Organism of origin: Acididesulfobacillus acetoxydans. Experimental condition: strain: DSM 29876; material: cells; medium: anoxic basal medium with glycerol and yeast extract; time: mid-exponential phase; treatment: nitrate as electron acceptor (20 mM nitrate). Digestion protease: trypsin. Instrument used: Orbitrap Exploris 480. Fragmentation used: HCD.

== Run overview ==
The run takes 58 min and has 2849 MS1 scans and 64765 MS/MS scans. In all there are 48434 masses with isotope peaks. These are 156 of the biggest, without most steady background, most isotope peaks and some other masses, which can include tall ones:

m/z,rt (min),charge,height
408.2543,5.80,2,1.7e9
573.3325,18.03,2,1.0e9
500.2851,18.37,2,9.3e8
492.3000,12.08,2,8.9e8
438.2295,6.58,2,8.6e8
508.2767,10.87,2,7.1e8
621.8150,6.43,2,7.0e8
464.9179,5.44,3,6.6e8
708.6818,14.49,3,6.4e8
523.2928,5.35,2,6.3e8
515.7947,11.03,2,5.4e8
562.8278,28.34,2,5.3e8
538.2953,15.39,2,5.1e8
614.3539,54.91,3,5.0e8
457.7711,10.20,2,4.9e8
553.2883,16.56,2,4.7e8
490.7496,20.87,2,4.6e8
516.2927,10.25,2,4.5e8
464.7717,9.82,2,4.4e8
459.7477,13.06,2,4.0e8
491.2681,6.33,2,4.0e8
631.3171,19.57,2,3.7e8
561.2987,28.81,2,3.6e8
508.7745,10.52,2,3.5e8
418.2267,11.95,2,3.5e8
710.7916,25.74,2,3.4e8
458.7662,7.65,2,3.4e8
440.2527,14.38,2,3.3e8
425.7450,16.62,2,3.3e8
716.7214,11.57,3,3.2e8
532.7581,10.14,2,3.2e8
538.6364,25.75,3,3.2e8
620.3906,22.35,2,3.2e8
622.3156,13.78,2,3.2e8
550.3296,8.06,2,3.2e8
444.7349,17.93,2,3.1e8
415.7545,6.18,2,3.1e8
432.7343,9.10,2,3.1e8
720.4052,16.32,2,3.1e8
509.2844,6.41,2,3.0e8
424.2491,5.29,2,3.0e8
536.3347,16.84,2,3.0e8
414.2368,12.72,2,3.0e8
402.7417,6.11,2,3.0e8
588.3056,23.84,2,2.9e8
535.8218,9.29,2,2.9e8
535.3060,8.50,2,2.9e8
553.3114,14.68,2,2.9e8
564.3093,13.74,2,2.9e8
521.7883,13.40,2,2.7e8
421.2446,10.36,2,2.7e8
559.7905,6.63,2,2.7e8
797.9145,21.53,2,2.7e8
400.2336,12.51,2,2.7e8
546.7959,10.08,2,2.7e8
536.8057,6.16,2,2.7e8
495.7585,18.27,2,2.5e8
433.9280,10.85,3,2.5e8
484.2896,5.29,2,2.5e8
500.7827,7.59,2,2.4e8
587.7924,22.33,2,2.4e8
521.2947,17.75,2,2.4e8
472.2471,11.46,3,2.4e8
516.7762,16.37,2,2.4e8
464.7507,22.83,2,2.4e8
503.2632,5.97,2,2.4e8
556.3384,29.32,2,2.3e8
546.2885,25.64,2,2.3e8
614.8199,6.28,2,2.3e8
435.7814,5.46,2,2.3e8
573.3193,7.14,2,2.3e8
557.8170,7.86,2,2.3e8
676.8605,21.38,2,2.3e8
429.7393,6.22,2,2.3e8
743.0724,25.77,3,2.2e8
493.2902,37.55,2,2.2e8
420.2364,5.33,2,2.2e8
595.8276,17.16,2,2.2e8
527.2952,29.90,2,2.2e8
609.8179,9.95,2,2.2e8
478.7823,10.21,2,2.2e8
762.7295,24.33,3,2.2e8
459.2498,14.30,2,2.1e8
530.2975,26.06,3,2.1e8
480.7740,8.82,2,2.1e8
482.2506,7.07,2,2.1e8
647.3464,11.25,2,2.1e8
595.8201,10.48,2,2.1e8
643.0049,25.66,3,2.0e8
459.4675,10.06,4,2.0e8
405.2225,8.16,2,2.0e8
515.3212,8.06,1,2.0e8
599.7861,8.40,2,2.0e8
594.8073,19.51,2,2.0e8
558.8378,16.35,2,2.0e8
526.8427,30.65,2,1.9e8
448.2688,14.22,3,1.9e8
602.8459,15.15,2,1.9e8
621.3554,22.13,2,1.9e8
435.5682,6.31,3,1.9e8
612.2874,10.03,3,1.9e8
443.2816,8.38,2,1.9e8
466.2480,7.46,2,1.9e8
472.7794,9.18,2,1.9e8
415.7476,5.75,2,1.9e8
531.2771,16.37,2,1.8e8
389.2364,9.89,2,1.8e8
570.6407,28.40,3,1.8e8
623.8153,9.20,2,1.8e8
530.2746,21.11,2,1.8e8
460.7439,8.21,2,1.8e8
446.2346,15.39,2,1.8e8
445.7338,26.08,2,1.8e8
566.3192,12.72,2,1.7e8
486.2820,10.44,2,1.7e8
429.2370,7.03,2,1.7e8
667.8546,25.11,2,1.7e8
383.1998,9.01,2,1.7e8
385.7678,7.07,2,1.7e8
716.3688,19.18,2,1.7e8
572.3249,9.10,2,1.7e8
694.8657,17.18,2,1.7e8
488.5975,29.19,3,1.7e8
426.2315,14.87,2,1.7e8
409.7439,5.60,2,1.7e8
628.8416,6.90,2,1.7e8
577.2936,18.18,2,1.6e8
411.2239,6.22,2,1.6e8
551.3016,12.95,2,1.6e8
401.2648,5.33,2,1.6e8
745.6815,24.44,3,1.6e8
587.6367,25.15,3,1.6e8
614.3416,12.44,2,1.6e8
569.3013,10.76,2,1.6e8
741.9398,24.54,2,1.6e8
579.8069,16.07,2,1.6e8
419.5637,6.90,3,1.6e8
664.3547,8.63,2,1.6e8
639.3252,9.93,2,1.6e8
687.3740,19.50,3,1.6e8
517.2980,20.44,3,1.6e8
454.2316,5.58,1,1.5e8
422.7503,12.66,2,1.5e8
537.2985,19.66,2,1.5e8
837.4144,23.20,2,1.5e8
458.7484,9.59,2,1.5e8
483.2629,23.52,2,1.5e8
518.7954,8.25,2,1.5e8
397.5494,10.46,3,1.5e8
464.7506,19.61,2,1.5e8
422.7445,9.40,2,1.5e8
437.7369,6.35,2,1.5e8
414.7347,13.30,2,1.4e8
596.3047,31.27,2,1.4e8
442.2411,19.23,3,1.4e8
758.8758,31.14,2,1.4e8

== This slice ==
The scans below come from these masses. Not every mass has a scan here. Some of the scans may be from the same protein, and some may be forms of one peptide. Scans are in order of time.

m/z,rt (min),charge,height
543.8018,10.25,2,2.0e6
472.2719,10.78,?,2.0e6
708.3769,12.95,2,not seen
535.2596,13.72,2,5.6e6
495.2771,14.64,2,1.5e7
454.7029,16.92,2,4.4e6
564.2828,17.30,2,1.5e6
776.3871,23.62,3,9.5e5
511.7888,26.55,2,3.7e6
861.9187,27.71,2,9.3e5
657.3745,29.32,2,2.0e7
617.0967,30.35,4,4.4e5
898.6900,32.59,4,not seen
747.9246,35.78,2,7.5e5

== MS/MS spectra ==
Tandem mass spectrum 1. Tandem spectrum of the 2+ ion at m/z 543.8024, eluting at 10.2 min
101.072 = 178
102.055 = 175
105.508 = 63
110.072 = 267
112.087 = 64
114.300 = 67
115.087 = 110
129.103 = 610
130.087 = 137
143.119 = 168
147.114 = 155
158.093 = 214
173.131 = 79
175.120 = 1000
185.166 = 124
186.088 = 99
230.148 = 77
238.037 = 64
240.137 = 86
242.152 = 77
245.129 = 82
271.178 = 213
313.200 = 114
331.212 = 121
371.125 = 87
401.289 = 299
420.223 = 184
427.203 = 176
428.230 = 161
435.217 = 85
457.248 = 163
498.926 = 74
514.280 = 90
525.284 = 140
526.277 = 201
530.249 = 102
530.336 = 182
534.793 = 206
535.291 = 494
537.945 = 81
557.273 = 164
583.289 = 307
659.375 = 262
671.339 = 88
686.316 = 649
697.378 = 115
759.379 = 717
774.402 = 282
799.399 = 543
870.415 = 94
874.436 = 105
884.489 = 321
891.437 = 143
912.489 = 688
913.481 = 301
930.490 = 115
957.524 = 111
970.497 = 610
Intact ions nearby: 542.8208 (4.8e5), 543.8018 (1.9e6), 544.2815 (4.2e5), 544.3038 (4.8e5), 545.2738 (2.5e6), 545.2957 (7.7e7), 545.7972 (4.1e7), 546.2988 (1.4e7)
Possible peptides:
  VGRDEEILR (prob. 99%)
From: 5-oxoprolinase subunit A (pxpA, A0A8S0Y1J9)
Ion assignments: [(102.055, "immonium E"), (112.087, "immonium R-NH3"), (129.103, "a2"), (158.093, "y1-NH3"), (175.120, "y1"), (271.178, "y2-NH3"), (313.200, "b3"), (401.289, "y3"), (428.230, "b4"), (457.248, "y7-NH3++"), (530.336, "y4"), (534.793, "prec-H2O++"), (535.291, "prec-NH3++"), (557.273, "b5"), (659.375, "y5"), (686.316, "b6"), (774.402, "y6"), (799.399, "b7"), (884.489, "a8"), (912.489, "b8"), (913.481, "y7-NH3"), (970.497, "y8-NH3")]

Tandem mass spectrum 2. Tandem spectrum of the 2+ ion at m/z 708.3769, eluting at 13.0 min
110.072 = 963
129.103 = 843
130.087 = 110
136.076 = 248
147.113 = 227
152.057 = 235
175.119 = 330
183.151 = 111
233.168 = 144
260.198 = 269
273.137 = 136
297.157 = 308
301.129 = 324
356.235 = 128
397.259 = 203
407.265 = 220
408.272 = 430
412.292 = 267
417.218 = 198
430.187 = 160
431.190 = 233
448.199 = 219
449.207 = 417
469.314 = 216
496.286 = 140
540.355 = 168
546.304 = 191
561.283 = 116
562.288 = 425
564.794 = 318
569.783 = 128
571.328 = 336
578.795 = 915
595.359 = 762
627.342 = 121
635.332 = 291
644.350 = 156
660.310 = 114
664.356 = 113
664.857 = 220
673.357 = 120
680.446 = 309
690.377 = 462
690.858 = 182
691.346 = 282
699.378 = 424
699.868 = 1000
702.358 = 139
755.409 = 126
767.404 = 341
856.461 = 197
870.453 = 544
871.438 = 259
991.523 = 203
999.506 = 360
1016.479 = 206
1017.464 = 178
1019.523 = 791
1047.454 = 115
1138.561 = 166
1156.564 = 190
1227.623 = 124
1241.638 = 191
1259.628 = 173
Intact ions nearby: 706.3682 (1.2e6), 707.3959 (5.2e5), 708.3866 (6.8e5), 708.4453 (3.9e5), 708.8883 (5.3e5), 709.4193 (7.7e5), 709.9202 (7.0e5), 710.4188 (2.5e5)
Possible peptides:
  LFREPINEGANR (prob. 90%)
From: Aldehyde ferredoxin oxidoreductase (DEACI_2789, A0A8S0W5Q3)
Ion assignments: [(175.119, "y1"), (233.168, "a2"), (417.218, "y4"), (496.286, "int. REPI"), (546.304, "b4"), (569.783, "y10-NH3++"), (660.310, "y6"), (699.378, "prec-H2O++"), (699.868, "prec-NH3++"), (870.453, "y8"), (999.506, "b8"), (1138.561, "y10-NH3"), (1241.638, "b11")]

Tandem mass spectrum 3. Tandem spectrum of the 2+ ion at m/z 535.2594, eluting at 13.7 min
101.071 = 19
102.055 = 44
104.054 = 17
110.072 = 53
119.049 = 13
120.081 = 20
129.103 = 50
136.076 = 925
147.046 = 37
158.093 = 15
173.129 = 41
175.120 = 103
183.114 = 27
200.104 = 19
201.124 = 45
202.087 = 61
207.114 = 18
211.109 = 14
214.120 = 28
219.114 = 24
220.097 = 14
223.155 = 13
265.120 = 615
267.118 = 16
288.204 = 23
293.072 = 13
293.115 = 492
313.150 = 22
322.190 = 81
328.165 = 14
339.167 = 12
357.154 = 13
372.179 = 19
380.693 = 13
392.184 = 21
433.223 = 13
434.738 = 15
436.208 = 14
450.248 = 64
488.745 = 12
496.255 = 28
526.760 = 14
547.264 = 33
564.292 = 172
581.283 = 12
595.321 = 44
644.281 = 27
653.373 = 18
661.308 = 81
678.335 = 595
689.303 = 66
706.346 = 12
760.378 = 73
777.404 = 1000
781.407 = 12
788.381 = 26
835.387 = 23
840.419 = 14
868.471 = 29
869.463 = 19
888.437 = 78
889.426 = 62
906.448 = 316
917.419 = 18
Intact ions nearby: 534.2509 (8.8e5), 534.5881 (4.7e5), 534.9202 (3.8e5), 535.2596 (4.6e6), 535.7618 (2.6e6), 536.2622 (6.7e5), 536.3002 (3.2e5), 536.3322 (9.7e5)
Possible peptides:
  YEVNNQFR (prob. 99%)
From: CTP synthase (pyrG, A0A8S0XAF1)
Ion assignments: [(101.071, "immonium Q"), (102.055, "immonium E"), (120.081, "immonium F"), (136.076, "immonium Y"), (158.093, "y1-NH3"), (175.120, "y1"), (214.120, "int. VN"), (265.120, "a2"), (293.115, "b2"), (322.190, "y2"), (328.165, "int. VNN"), (357.154, "int. NNQ"), (380.693, "y6-NH3++"), (392.184, "b3"), (433.223, "y3-NH3"), (450.248, "y3"), (547.264, "y4-NH3"), (564.292, "y4"), (661.308, "y5-NH3"), (678.335, "y5"), (760.378, "y6-NH3"), (777.404, "y6"), (888.437, "y7-H2O"), (889.426, "y7-NH3"), (906.448, "y7")]

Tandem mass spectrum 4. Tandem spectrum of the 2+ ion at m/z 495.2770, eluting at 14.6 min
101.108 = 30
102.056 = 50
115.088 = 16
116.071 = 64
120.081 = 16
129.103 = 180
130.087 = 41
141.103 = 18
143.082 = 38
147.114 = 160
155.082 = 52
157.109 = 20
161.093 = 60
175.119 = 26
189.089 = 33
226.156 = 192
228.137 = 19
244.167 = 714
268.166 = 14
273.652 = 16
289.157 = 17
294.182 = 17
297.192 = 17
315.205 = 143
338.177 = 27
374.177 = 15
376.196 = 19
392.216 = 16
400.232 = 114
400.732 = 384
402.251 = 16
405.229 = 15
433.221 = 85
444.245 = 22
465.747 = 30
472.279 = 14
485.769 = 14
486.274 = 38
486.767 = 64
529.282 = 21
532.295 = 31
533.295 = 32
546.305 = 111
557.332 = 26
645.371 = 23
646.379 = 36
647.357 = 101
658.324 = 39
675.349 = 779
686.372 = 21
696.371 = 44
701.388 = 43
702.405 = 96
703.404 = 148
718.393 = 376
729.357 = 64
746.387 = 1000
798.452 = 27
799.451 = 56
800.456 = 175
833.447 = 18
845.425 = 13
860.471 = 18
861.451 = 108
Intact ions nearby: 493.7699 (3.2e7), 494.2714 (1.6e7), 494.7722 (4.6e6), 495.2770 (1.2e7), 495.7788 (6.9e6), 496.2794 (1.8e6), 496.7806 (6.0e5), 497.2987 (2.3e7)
Possible peptides:
  RFEIEAPK (prob. 99%)
From: CTP synthase (pyrG, A0A8S0XAF1)
Ion assignments: [(101.108, "immonium K"), (102.056, "immonium E"), (120.081, "immonium F"), (129.103, "y1-H2O"), (130.087, "y1-NH3"), (147.114, "y1"), (226.156, "y2-H2O"), (244.167, "y2"), (297.192, "y3-H2O"), (315.205, "y3"), (338.177, "b5++"), (405.229, "a3"), (433.221, "b3"), (444.245, "y4"), (486.274, "prec-H2O++"), (486.767, "prec-NH3++"), (529.282, "b4-NH3"), (546.305, "b4"), (557.332, "y5"), (647.357, "a5"), (658.324, "b5-NH3"), (675.349, "b5"), (686.372, "y6"), (718.393, "a6"), (729.357, "b6-NH3"), (746.387, "b6"), (833.447, "y7")]

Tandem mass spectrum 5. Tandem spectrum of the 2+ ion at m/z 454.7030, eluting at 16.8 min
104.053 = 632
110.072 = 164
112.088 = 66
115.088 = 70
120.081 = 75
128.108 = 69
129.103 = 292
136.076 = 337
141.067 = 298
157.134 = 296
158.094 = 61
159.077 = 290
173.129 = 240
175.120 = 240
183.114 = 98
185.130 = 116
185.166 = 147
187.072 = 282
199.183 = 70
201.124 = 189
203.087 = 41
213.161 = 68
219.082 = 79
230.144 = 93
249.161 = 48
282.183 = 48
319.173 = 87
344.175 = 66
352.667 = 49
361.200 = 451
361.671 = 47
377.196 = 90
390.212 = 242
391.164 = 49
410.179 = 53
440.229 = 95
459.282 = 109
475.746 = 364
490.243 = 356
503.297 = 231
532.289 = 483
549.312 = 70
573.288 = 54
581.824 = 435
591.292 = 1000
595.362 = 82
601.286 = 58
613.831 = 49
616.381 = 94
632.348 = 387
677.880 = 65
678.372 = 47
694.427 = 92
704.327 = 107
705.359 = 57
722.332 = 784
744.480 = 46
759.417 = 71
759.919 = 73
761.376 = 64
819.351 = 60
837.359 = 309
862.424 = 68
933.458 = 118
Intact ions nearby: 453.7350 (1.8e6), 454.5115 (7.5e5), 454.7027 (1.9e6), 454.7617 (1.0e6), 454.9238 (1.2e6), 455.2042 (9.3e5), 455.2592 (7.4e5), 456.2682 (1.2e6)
Possible peptides:
  ADMTEWR (prob. 99%)
From: CTP synthase (pyrG, A0A8S0XAF1)
Ion assignments: [(104.053, "immonium M"), (112.088, "immonium R-NH3"), (158.094, "y1-NH3"), (159.077, "a2"), (175.120, "y1"), (187.072, "b2"), (344.175, "y2-NH3"), (352.667, "y5-H2O++"), (361.200, "y2"), (361.671, "y5++"), (410.179, "y6-H2O++"), (490.243, "y3"), (591.292, "y4"), (704.327, "y5-H2O"), (722.332, "y5"), (819.351, "y6-H2O"), (837.359, "y6")]
Likely also present: LALYKEHTDKLLASGR/4 at m/z 454.51, with b2 185.130, y3 319.173, y4 390.212, y5 503.297, y6 616.381, y7 744.480

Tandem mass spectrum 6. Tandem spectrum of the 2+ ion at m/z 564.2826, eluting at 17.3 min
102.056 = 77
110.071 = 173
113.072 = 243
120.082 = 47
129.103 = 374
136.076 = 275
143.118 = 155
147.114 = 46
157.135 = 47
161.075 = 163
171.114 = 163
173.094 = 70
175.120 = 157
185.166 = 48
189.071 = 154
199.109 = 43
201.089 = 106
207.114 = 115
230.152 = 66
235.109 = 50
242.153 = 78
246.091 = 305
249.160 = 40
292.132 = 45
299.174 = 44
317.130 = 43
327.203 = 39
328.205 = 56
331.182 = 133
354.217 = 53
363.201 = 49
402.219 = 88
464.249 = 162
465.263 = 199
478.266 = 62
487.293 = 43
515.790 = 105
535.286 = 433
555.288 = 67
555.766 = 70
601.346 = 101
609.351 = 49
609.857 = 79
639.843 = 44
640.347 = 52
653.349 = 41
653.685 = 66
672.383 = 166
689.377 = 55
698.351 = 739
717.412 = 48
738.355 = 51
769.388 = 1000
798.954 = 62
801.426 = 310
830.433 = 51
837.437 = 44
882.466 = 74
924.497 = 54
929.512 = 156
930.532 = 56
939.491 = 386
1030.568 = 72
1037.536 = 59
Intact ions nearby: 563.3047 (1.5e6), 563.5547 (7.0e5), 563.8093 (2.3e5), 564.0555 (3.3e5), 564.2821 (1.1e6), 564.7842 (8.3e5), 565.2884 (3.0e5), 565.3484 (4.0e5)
Possible peptides:
  GMGLAYATSTR (prob. 99%)
From: Aldehyde ferredoxin oxidoreductase (DEACI_2789, A0A8S0W5Q3)
Ion assignments: [(136.076, "immonium Y"), (143.118, "int. GL-CO"), (161.075, "a2"), (171.114, "int. GL"), (173.094, "int. AT"), (175.120, "y1"), (189.071, "b2"), (207.114, "int. AY-CO"), (235.109, "int. AY"), (242.153, "int. GLA"), (246.091, "b3"), (363.201, "y3"), (464.249, "y4"), (535.286, "y5"), (555.766, "prec-NH3++"), (698.351, "y6"), (769.388, "y7"), (882.466, "y8"), (939.491, "y9")]

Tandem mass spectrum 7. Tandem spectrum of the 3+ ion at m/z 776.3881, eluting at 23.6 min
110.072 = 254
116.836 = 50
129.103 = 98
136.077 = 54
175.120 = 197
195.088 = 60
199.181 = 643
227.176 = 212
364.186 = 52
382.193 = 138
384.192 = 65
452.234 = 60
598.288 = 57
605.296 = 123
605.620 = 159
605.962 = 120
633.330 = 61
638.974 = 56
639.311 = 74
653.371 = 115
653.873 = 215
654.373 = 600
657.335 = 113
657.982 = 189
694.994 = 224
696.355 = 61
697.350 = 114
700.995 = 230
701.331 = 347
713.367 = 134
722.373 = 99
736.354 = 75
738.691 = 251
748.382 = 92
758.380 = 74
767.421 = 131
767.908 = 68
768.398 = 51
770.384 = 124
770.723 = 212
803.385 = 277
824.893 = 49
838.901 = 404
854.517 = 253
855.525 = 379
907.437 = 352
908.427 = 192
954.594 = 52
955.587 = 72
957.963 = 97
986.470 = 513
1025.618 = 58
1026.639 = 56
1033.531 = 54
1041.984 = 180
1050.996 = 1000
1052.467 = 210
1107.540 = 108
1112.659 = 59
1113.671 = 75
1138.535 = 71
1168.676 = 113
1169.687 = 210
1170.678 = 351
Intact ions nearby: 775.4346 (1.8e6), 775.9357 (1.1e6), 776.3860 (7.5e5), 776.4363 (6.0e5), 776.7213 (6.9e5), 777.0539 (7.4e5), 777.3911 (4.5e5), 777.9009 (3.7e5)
Possible peptides:
  LIEGTHAYEAYRDEVIYER (prob. 99%)
From: CTP synthase (pyrG, A0A8S0XAF1)
Ion assignments: [(110.072, "immonium H"), (136.077, "immonium Y"), (175.120, "y1"), (199.181, "a2"), (227.176, "b2"), (633.330, "b6-H2O"), (657.335, "y10++"), (657.982, "y16+++"), (700.995, "y17+++"), (701.331, "y17+++ isotope"), (738.691, "y18+++"), (770.384, "prec-H2O+++"), (770.723, "prec-NH3+++"), (803.385, "y12++"), (824.893, "b14++"), (838.901, "y13++"), (907.437, "y14++"), (957.963, "y15++"), (986.470, "y16++"), (1041.984, "y17-H2O++"), (1050.996, "y17++"), (1107.540, "y18++")]
Likely also present: MLHGSAVPVEAVLAR/2 at m/z 775.43, with b3 382.193, b7 696.355, y8 854.517, y12 1168.676

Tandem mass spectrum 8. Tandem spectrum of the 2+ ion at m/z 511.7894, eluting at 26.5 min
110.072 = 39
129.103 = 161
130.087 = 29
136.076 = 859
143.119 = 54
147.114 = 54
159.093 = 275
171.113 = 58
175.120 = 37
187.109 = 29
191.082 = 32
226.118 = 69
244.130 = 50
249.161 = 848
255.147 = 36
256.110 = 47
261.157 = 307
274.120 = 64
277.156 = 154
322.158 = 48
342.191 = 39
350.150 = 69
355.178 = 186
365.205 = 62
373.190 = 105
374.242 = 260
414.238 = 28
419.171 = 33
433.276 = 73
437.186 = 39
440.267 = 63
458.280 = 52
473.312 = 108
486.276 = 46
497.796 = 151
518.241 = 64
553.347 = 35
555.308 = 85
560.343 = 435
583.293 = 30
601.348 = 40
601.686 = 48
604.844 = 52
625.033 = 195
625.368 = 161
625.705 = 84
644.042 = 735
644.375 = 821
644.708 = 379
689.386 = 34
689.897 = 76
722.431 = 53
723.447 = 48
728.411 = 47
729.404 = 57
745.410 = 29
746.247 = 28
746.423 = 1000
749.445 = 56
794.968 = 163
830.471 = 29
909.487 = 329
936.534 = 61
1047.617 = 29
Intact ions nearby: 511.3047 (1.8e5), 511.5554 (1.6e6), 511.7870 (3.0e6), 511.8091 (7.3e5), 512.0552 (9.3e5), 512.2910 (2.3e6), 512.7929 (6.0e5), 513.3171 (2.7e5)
Possible peptides:
  IYWSVINK (prob. 99%)
From: CTP synthase (pyrG, A0A8S0XAF1)
Ion assignments: [(129.103, "y1-H2O"), (130.087, "y1-NH3"), (136.076, "immonium Y"), (147.114, "y1"), (159.093, "immonium W"), (187.109, "int. SV"), (244.130, "y2-NH3"), (249.161, "a2"), (256.110, "int. WS-H2O"), (261.157, "y2"), (274.120, "int. WS"), (277.156, "b2"), (322.158, "int. YW-CO"), (350.150, "int. YW"), (355.178, "int. WSV-H2O"), (365.205, "y6-NH3++"), (373.190, "int. WSV"), (374.242, "y3"), (414.238, "int. SVIN"), (419.171, "int. YWS-H2O"), (437.186, "int. YWS"), (473.312, "y4"), (486.276, "int. WSVI"), (560.343, "y5"), (728.411, "y6-H2O"), (729.404, "y6-NH3"), (746.423, "y6"), (909.487, "y7")]

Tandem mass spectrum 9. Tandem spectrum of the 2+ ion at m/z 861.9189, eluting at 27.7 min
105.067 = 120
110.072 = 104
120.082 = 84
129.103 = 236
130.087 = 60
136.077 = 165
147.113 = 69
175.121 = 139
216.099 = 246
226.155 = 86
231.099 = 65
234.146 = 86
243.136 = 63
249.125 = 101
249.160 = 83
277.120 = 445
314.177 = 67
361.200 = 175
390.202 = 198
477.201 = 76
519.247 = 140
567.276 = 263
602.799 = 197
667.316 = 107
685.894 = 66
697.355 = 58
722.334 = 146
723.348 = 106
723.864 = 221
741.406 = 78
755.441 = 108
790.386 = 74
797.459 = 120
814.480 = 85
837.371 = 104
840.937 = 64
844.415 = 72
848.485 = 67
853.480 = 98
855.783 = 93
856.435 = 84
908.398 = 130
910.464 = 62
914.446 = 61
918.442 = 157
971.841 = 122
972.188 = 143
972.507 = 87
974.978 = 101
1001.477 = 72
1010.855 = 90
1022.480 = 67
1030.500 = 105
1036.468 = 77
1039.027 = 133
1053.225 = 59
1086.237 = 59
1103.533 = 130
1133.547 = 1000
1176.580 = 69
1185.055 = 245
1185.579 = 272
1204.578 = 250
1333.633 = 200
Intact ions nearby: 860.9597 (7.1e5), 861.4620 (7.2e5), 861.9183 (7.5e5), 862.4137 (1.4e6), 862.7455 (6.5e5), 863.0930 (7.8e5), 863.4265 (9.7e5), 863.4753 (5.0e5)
Relative to scan 5, the neutral mass is about 814.43 Da heavier. Recurring here: scan 5's y1, y2, y5 and y6.
Possible peptides:
  FEIEAPKADMTEWR (prob. 99%)
From: CTP synthase (pyrG, A0A8S0XAF1)
Ion assignments: [(120.082, "immonium F"), (175.121, "y1"), (226.155, "int. PK"), (231.099, "int. TE"), (243.136, "int. EI"), (249.125, "a2"), (277.120, "b2"), (361.200, "y2"), (390.202, "b3"), (519.247, "b4"), (567.276, "y9++"), (602.799, "y10++"), (667.316, "y11++"), (722.334, "y5"), (723.864, "y12++"), (837.371, "y6"), (908.398, "y7"), (1001.477, "b9"), (1036.468, "y8"), (1133.547, "y9"), (1204.578, "y10"), (1333.633, "y11")]

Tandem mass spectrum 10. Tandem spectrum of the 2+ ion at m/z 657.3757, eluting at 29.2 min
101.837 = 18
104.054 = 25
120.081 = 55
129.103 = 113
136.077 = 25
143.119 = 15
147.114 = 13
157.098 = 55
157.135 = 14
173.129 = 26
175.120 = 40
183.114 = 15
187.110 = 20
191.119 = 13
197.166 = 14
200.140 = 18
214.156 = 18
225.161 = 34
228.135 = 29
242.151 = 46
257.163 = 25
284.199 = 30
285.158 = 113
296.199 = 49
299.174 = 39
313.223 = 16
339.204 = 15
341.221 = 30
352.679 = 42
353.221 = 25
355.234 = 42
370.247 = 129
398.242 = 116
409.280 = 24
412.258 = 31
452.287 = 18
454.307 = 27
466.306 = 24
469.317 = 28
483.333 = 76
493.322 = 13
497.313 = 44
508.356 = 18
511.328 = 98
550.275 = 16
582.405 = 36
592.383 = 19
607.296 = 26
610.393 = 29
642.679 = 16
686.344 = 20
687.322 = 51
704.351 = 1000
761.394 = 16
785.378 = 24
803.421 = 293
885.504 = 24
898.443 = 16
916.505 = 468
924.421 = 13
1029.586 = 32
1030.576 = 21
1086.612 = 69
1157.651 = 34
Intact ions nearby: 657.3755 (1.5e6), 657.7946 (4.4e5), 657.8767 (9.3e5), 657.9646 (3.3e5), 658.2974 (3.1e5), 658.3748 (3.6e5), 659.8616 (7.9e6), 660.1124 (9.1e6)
Possible peptides:
  GVAGILVPGGFGNR (prob. 99%)
From: CTP synthase (pyrG, A0A8S0XAF1)
Ion assignments: [(120.081, "immonium F"), (129.103, "a2"), (157.098, "b2"), (175.120, "y1"), (200.140, "a3"), (228.135, "b3"), (242.151, "int. AGI"), (257.163, "a4"), (284.199, "int. GIL"), (285.158, "b4"), (341.221, "int. VAGI"), (352.679, "y7++"), (355.234, "int. AGIL"), (370.247, "a5"), (398.242, "b5"), (483.333, "a6"), (511.328, "b6"), (550.275, "y5"), (592.383, "b7-H2O"), (607.296, "y6"), (610.393, "b7"), (687.322, "y7-NH3"), (704.351, "y7"), (803.421, "y8"), (916.505, "y9"), (1029.586, "y10"), (1086.612, "y11"), (1157.651, "y12")]

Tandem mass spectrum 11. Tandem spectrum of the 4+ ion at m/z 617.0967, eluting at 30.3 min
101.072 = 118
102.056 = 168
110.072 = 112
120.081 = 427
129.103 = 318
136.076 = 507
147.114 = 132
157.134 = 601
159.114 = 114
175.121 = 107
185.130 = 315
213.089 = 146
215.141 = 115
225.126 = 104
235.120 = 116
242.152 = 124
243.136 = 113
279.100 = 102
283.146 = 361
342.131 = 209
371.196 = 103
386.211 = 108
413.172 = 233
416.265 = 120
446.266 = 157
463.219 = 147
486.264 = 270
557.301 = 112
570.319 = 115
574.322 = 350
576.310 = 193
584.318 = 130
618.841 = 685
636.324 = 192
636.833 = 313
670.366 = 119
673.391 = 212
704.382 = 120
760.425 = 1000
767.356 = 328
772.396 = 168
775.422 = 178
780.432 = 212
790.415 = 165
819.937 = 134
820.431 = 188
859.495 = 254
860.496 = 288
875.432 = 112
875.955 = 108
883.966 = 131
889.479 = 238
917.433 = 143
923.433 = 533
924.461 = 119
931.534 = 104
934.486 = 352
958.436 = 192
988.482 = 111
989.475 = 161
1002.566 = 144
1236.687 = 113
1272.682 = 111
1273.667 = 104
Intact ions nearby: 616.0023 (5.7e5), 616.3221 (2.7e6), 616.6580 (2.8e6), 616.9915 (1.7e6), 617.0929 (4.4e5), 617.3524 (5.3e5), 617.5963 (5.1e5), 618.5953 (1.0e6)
Possible peptides:
  KGDFLGATVQVIPHITNEIKER (prob. 90%)
From: CTP synthase (pyrG, A0A8S0XAF1)
Ion assignments: [(101.072, "immonium Q"), (102.056, "immonium E"), (110.072, "immonium H"), (120.081, "immonium F"), (175.121, "y1"), (242.152, "int. LGA"), (283.146, "b3-H2O"), (386.211, "y6-NH3++"), (570.319, "y9++"), (618.841, "y10++"), (673.391, "y18+++"), (772.396, "b8-H2O"), (780.432, "b15-NH3++"), (790.415, "b8"), (889.479, "b9"), (1002.566, "y8"), (1236.687, "y10")]
Likely also present: ALYDLPDEAVSVQAVEK/3 at m/z 616.32, with y1 147.114, b2 185.130, y4 446.266, b4 463.219, y5 574.322, b5 576.310, y7 760.425, y8 859.495, b8 917.433

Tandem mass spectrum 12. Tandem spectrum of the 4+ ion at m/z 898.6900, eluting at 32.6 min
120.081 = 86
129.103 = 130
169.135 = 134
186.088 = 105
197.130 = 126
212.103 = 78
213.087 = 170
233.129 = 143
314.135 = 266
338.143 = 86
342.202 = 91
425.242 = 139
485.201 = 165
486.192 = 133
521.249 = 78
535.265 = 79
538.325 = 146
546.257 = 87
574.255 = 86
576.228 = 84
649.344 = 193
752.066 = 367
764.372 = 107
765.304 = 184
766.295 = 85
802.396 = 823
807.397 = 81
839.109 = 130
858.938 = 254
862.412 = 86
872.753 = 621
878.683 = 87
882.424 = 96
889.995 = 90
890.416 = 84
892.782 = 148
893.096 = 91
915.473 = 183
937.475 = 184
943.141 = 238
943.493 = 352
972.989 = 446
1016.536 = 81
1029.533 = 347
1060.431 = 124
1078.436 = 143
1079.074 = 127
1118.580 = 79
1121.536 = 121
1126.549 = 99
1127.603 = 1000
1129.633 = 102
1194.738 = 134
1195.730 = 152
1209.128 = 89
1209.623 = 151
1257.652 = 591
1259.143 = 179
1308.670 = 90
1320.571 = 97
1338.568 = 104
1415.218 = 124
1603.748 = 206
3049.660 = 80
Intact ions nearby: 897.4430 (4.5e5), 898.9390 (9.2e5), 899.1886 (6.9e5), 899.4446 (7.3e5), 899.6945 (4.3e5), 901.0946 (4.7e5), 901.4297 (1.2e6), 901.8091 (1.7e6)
Possible peptides:
  ANSTEFDPDTPYPVIDILPEQKDIEDKGGTMR (prob. 90%)
From: CTP synthase (pyrG, A0A8S0XAF1)
Ion assignments: [(120.081, "immonium F"), (169.135, "int. PV-CO"), (186.088, "b2"), (197.130, "int. PV"), (213.087, "int. DP"), (314.135, "int. PDT"), (342.202, "int. IDI"), (425.242, "int. PVID"), (485.201, "b5-H2O"), (486.192, "b5-NH3"), (521.249, "y5"), (535.265, "y14+++"), (538.325, "int. PVIDI"), (574.255, "int. PDTPY"), (649.344, "y6"), (752.066, "y20+++"), (764.372, "y7"), (765.304, "b7"), (802.396, "y14++"), (858.938, "y15++"), (915.473, "y16++"), (943.141, "y25+++"), (972.989, "y17++"), (1029.533, "y18++"), (1060.431, "b10-H2O"), (1078.436, "b10"), (1079.074, "y19++"), (1118.580, "y20-H2O++"), (1121.536, "y10"), (1127.603, "y20++"), (1209.128, "y21++"), (1209.623, "y21++ isotope"), (1257.652, "y22++"), (1338.568, "b12"), (1603.748, "y14")]

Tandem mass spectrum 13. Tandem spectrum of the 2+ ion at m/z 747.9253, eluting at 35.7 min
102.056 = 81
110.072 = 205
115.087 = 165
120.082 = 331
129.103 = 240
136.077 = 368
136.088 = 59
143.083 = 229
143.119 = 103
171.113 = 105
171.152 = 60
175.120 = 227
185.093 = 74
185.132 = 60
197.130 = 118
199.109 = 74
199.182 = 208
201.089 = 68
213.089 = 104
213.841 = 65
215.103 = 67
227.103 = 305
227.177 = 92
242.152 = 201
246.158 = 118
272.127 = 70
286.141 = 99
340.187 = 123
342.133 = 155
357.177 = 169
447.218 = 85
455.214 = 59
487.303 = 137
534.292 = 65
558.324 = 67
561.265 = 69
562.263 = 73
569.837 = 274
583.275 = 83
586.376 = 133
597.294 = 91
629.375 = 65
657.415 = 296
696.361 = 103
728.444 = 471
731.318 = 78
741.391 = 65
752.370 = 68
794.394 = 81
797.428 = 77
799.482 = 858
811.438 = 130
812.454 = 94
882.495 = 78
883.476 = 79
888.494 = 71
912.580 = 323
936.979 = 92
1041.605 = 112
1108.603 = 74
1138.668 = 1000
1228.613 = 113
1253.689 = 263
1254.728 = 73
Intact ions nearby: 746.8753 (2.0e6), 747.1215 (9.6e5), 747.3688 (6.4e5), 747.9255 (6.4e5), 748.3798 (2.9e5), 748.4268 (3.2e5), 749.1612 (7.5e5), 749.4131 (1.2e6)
Possible peptides:
  AAVDPEIAAAVAAAVR (prob. 99%)
From: 5-oxoprolinase subunit A (pxpA, A0A8S0Y1J9)
Ion assignments: [(102.056, "immonium E"), (115.087, "a2"), (143.083, "b2"), (143.119, "int. AV-CO"), (171.113, "int. AV"), (175.120, "y1"), (185.093, "int. DP-CO"), (199.109, "int. PE-CO"), (213.089, "int. DP"), (215.103, "int. VD"), (227.103, "int. PE"), (242.152, "b3"), (286.141, "int. AVD"), (340.187, "int. PEI"), (342.133, "int. DPE"), (357.177, "b4"), (455.214, "int. DPEI"), (487.303, "y5"), (569.837, "y12++"), (583.275, "b6"), (586.376, "y6"), (657.415, "y7"), (696.361, "b7"), (728.444, "y8"), (799.482, "y9"), (912.580, "y10"), (1041.605, "y11"), (1138.668, "y12"), (1253.689, "y13")]

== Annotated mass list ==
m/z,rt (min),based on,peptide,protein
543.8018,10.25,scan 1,VGRDEEILR,pxpA
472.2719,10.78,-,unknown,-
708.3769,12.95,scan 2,LFREPINEGANR,Aldehyde ferredoxin oxidoreductase (A0A8S0W5Q3)
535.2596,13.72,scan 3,YEVNNQFR,pyrG
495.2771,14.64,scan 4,RFEIEAPK,pyrG
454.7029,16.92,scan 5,ADMTEWR,pyrG
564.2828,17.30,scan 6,GMGLAYATSTR,Aldehyde ferredoxin oxidoreductase (A0A8S0W5Q3)
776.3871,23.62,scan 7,LIEGTHAYEAYRDEVIYER,pyrG
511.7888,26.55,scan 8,IYWSVINK,pyrG
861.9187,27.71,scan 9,FEIEAPKADMTEWR,pyrG
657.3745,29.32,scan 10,GVAGILVPGGFGNR,pyrG
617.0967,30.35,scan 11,KGDFLGATVQVIPHITNEIKER,pyrG
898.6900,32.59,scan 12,ANSTEFDPDTPYPVIDILPEQKDIEDKGGTMR,pyrG
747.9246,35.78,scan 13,AAVDPEIAAAVAAAVR,pxpA

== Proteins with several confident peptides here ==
- Scans 1 and 13: 2 peptides of 5-oxoprolinase subunit A (pxpA, A0A8S0Y1J9). These scans cover residues 18-26 and 118-133 of its 250 residues.
- Scans 2 and 6: 2 peptides of Aldehyde ferredoxin oxidoreductase (DEACI_2789, A0A8S0W5Q3). These scans cover residues 447-457 and 563-574 of its 612 residues.
- Scans 3, 4, 5, 7, 8, 9, 10, 11 and 12: 9 peptides of CTP synthase (pyrG, A0A8S0XAF1). These scans cover residues 95-102, 105-126, 265-279, 346-359, 402-433, 441-459 and 464-471 of its 535 residues.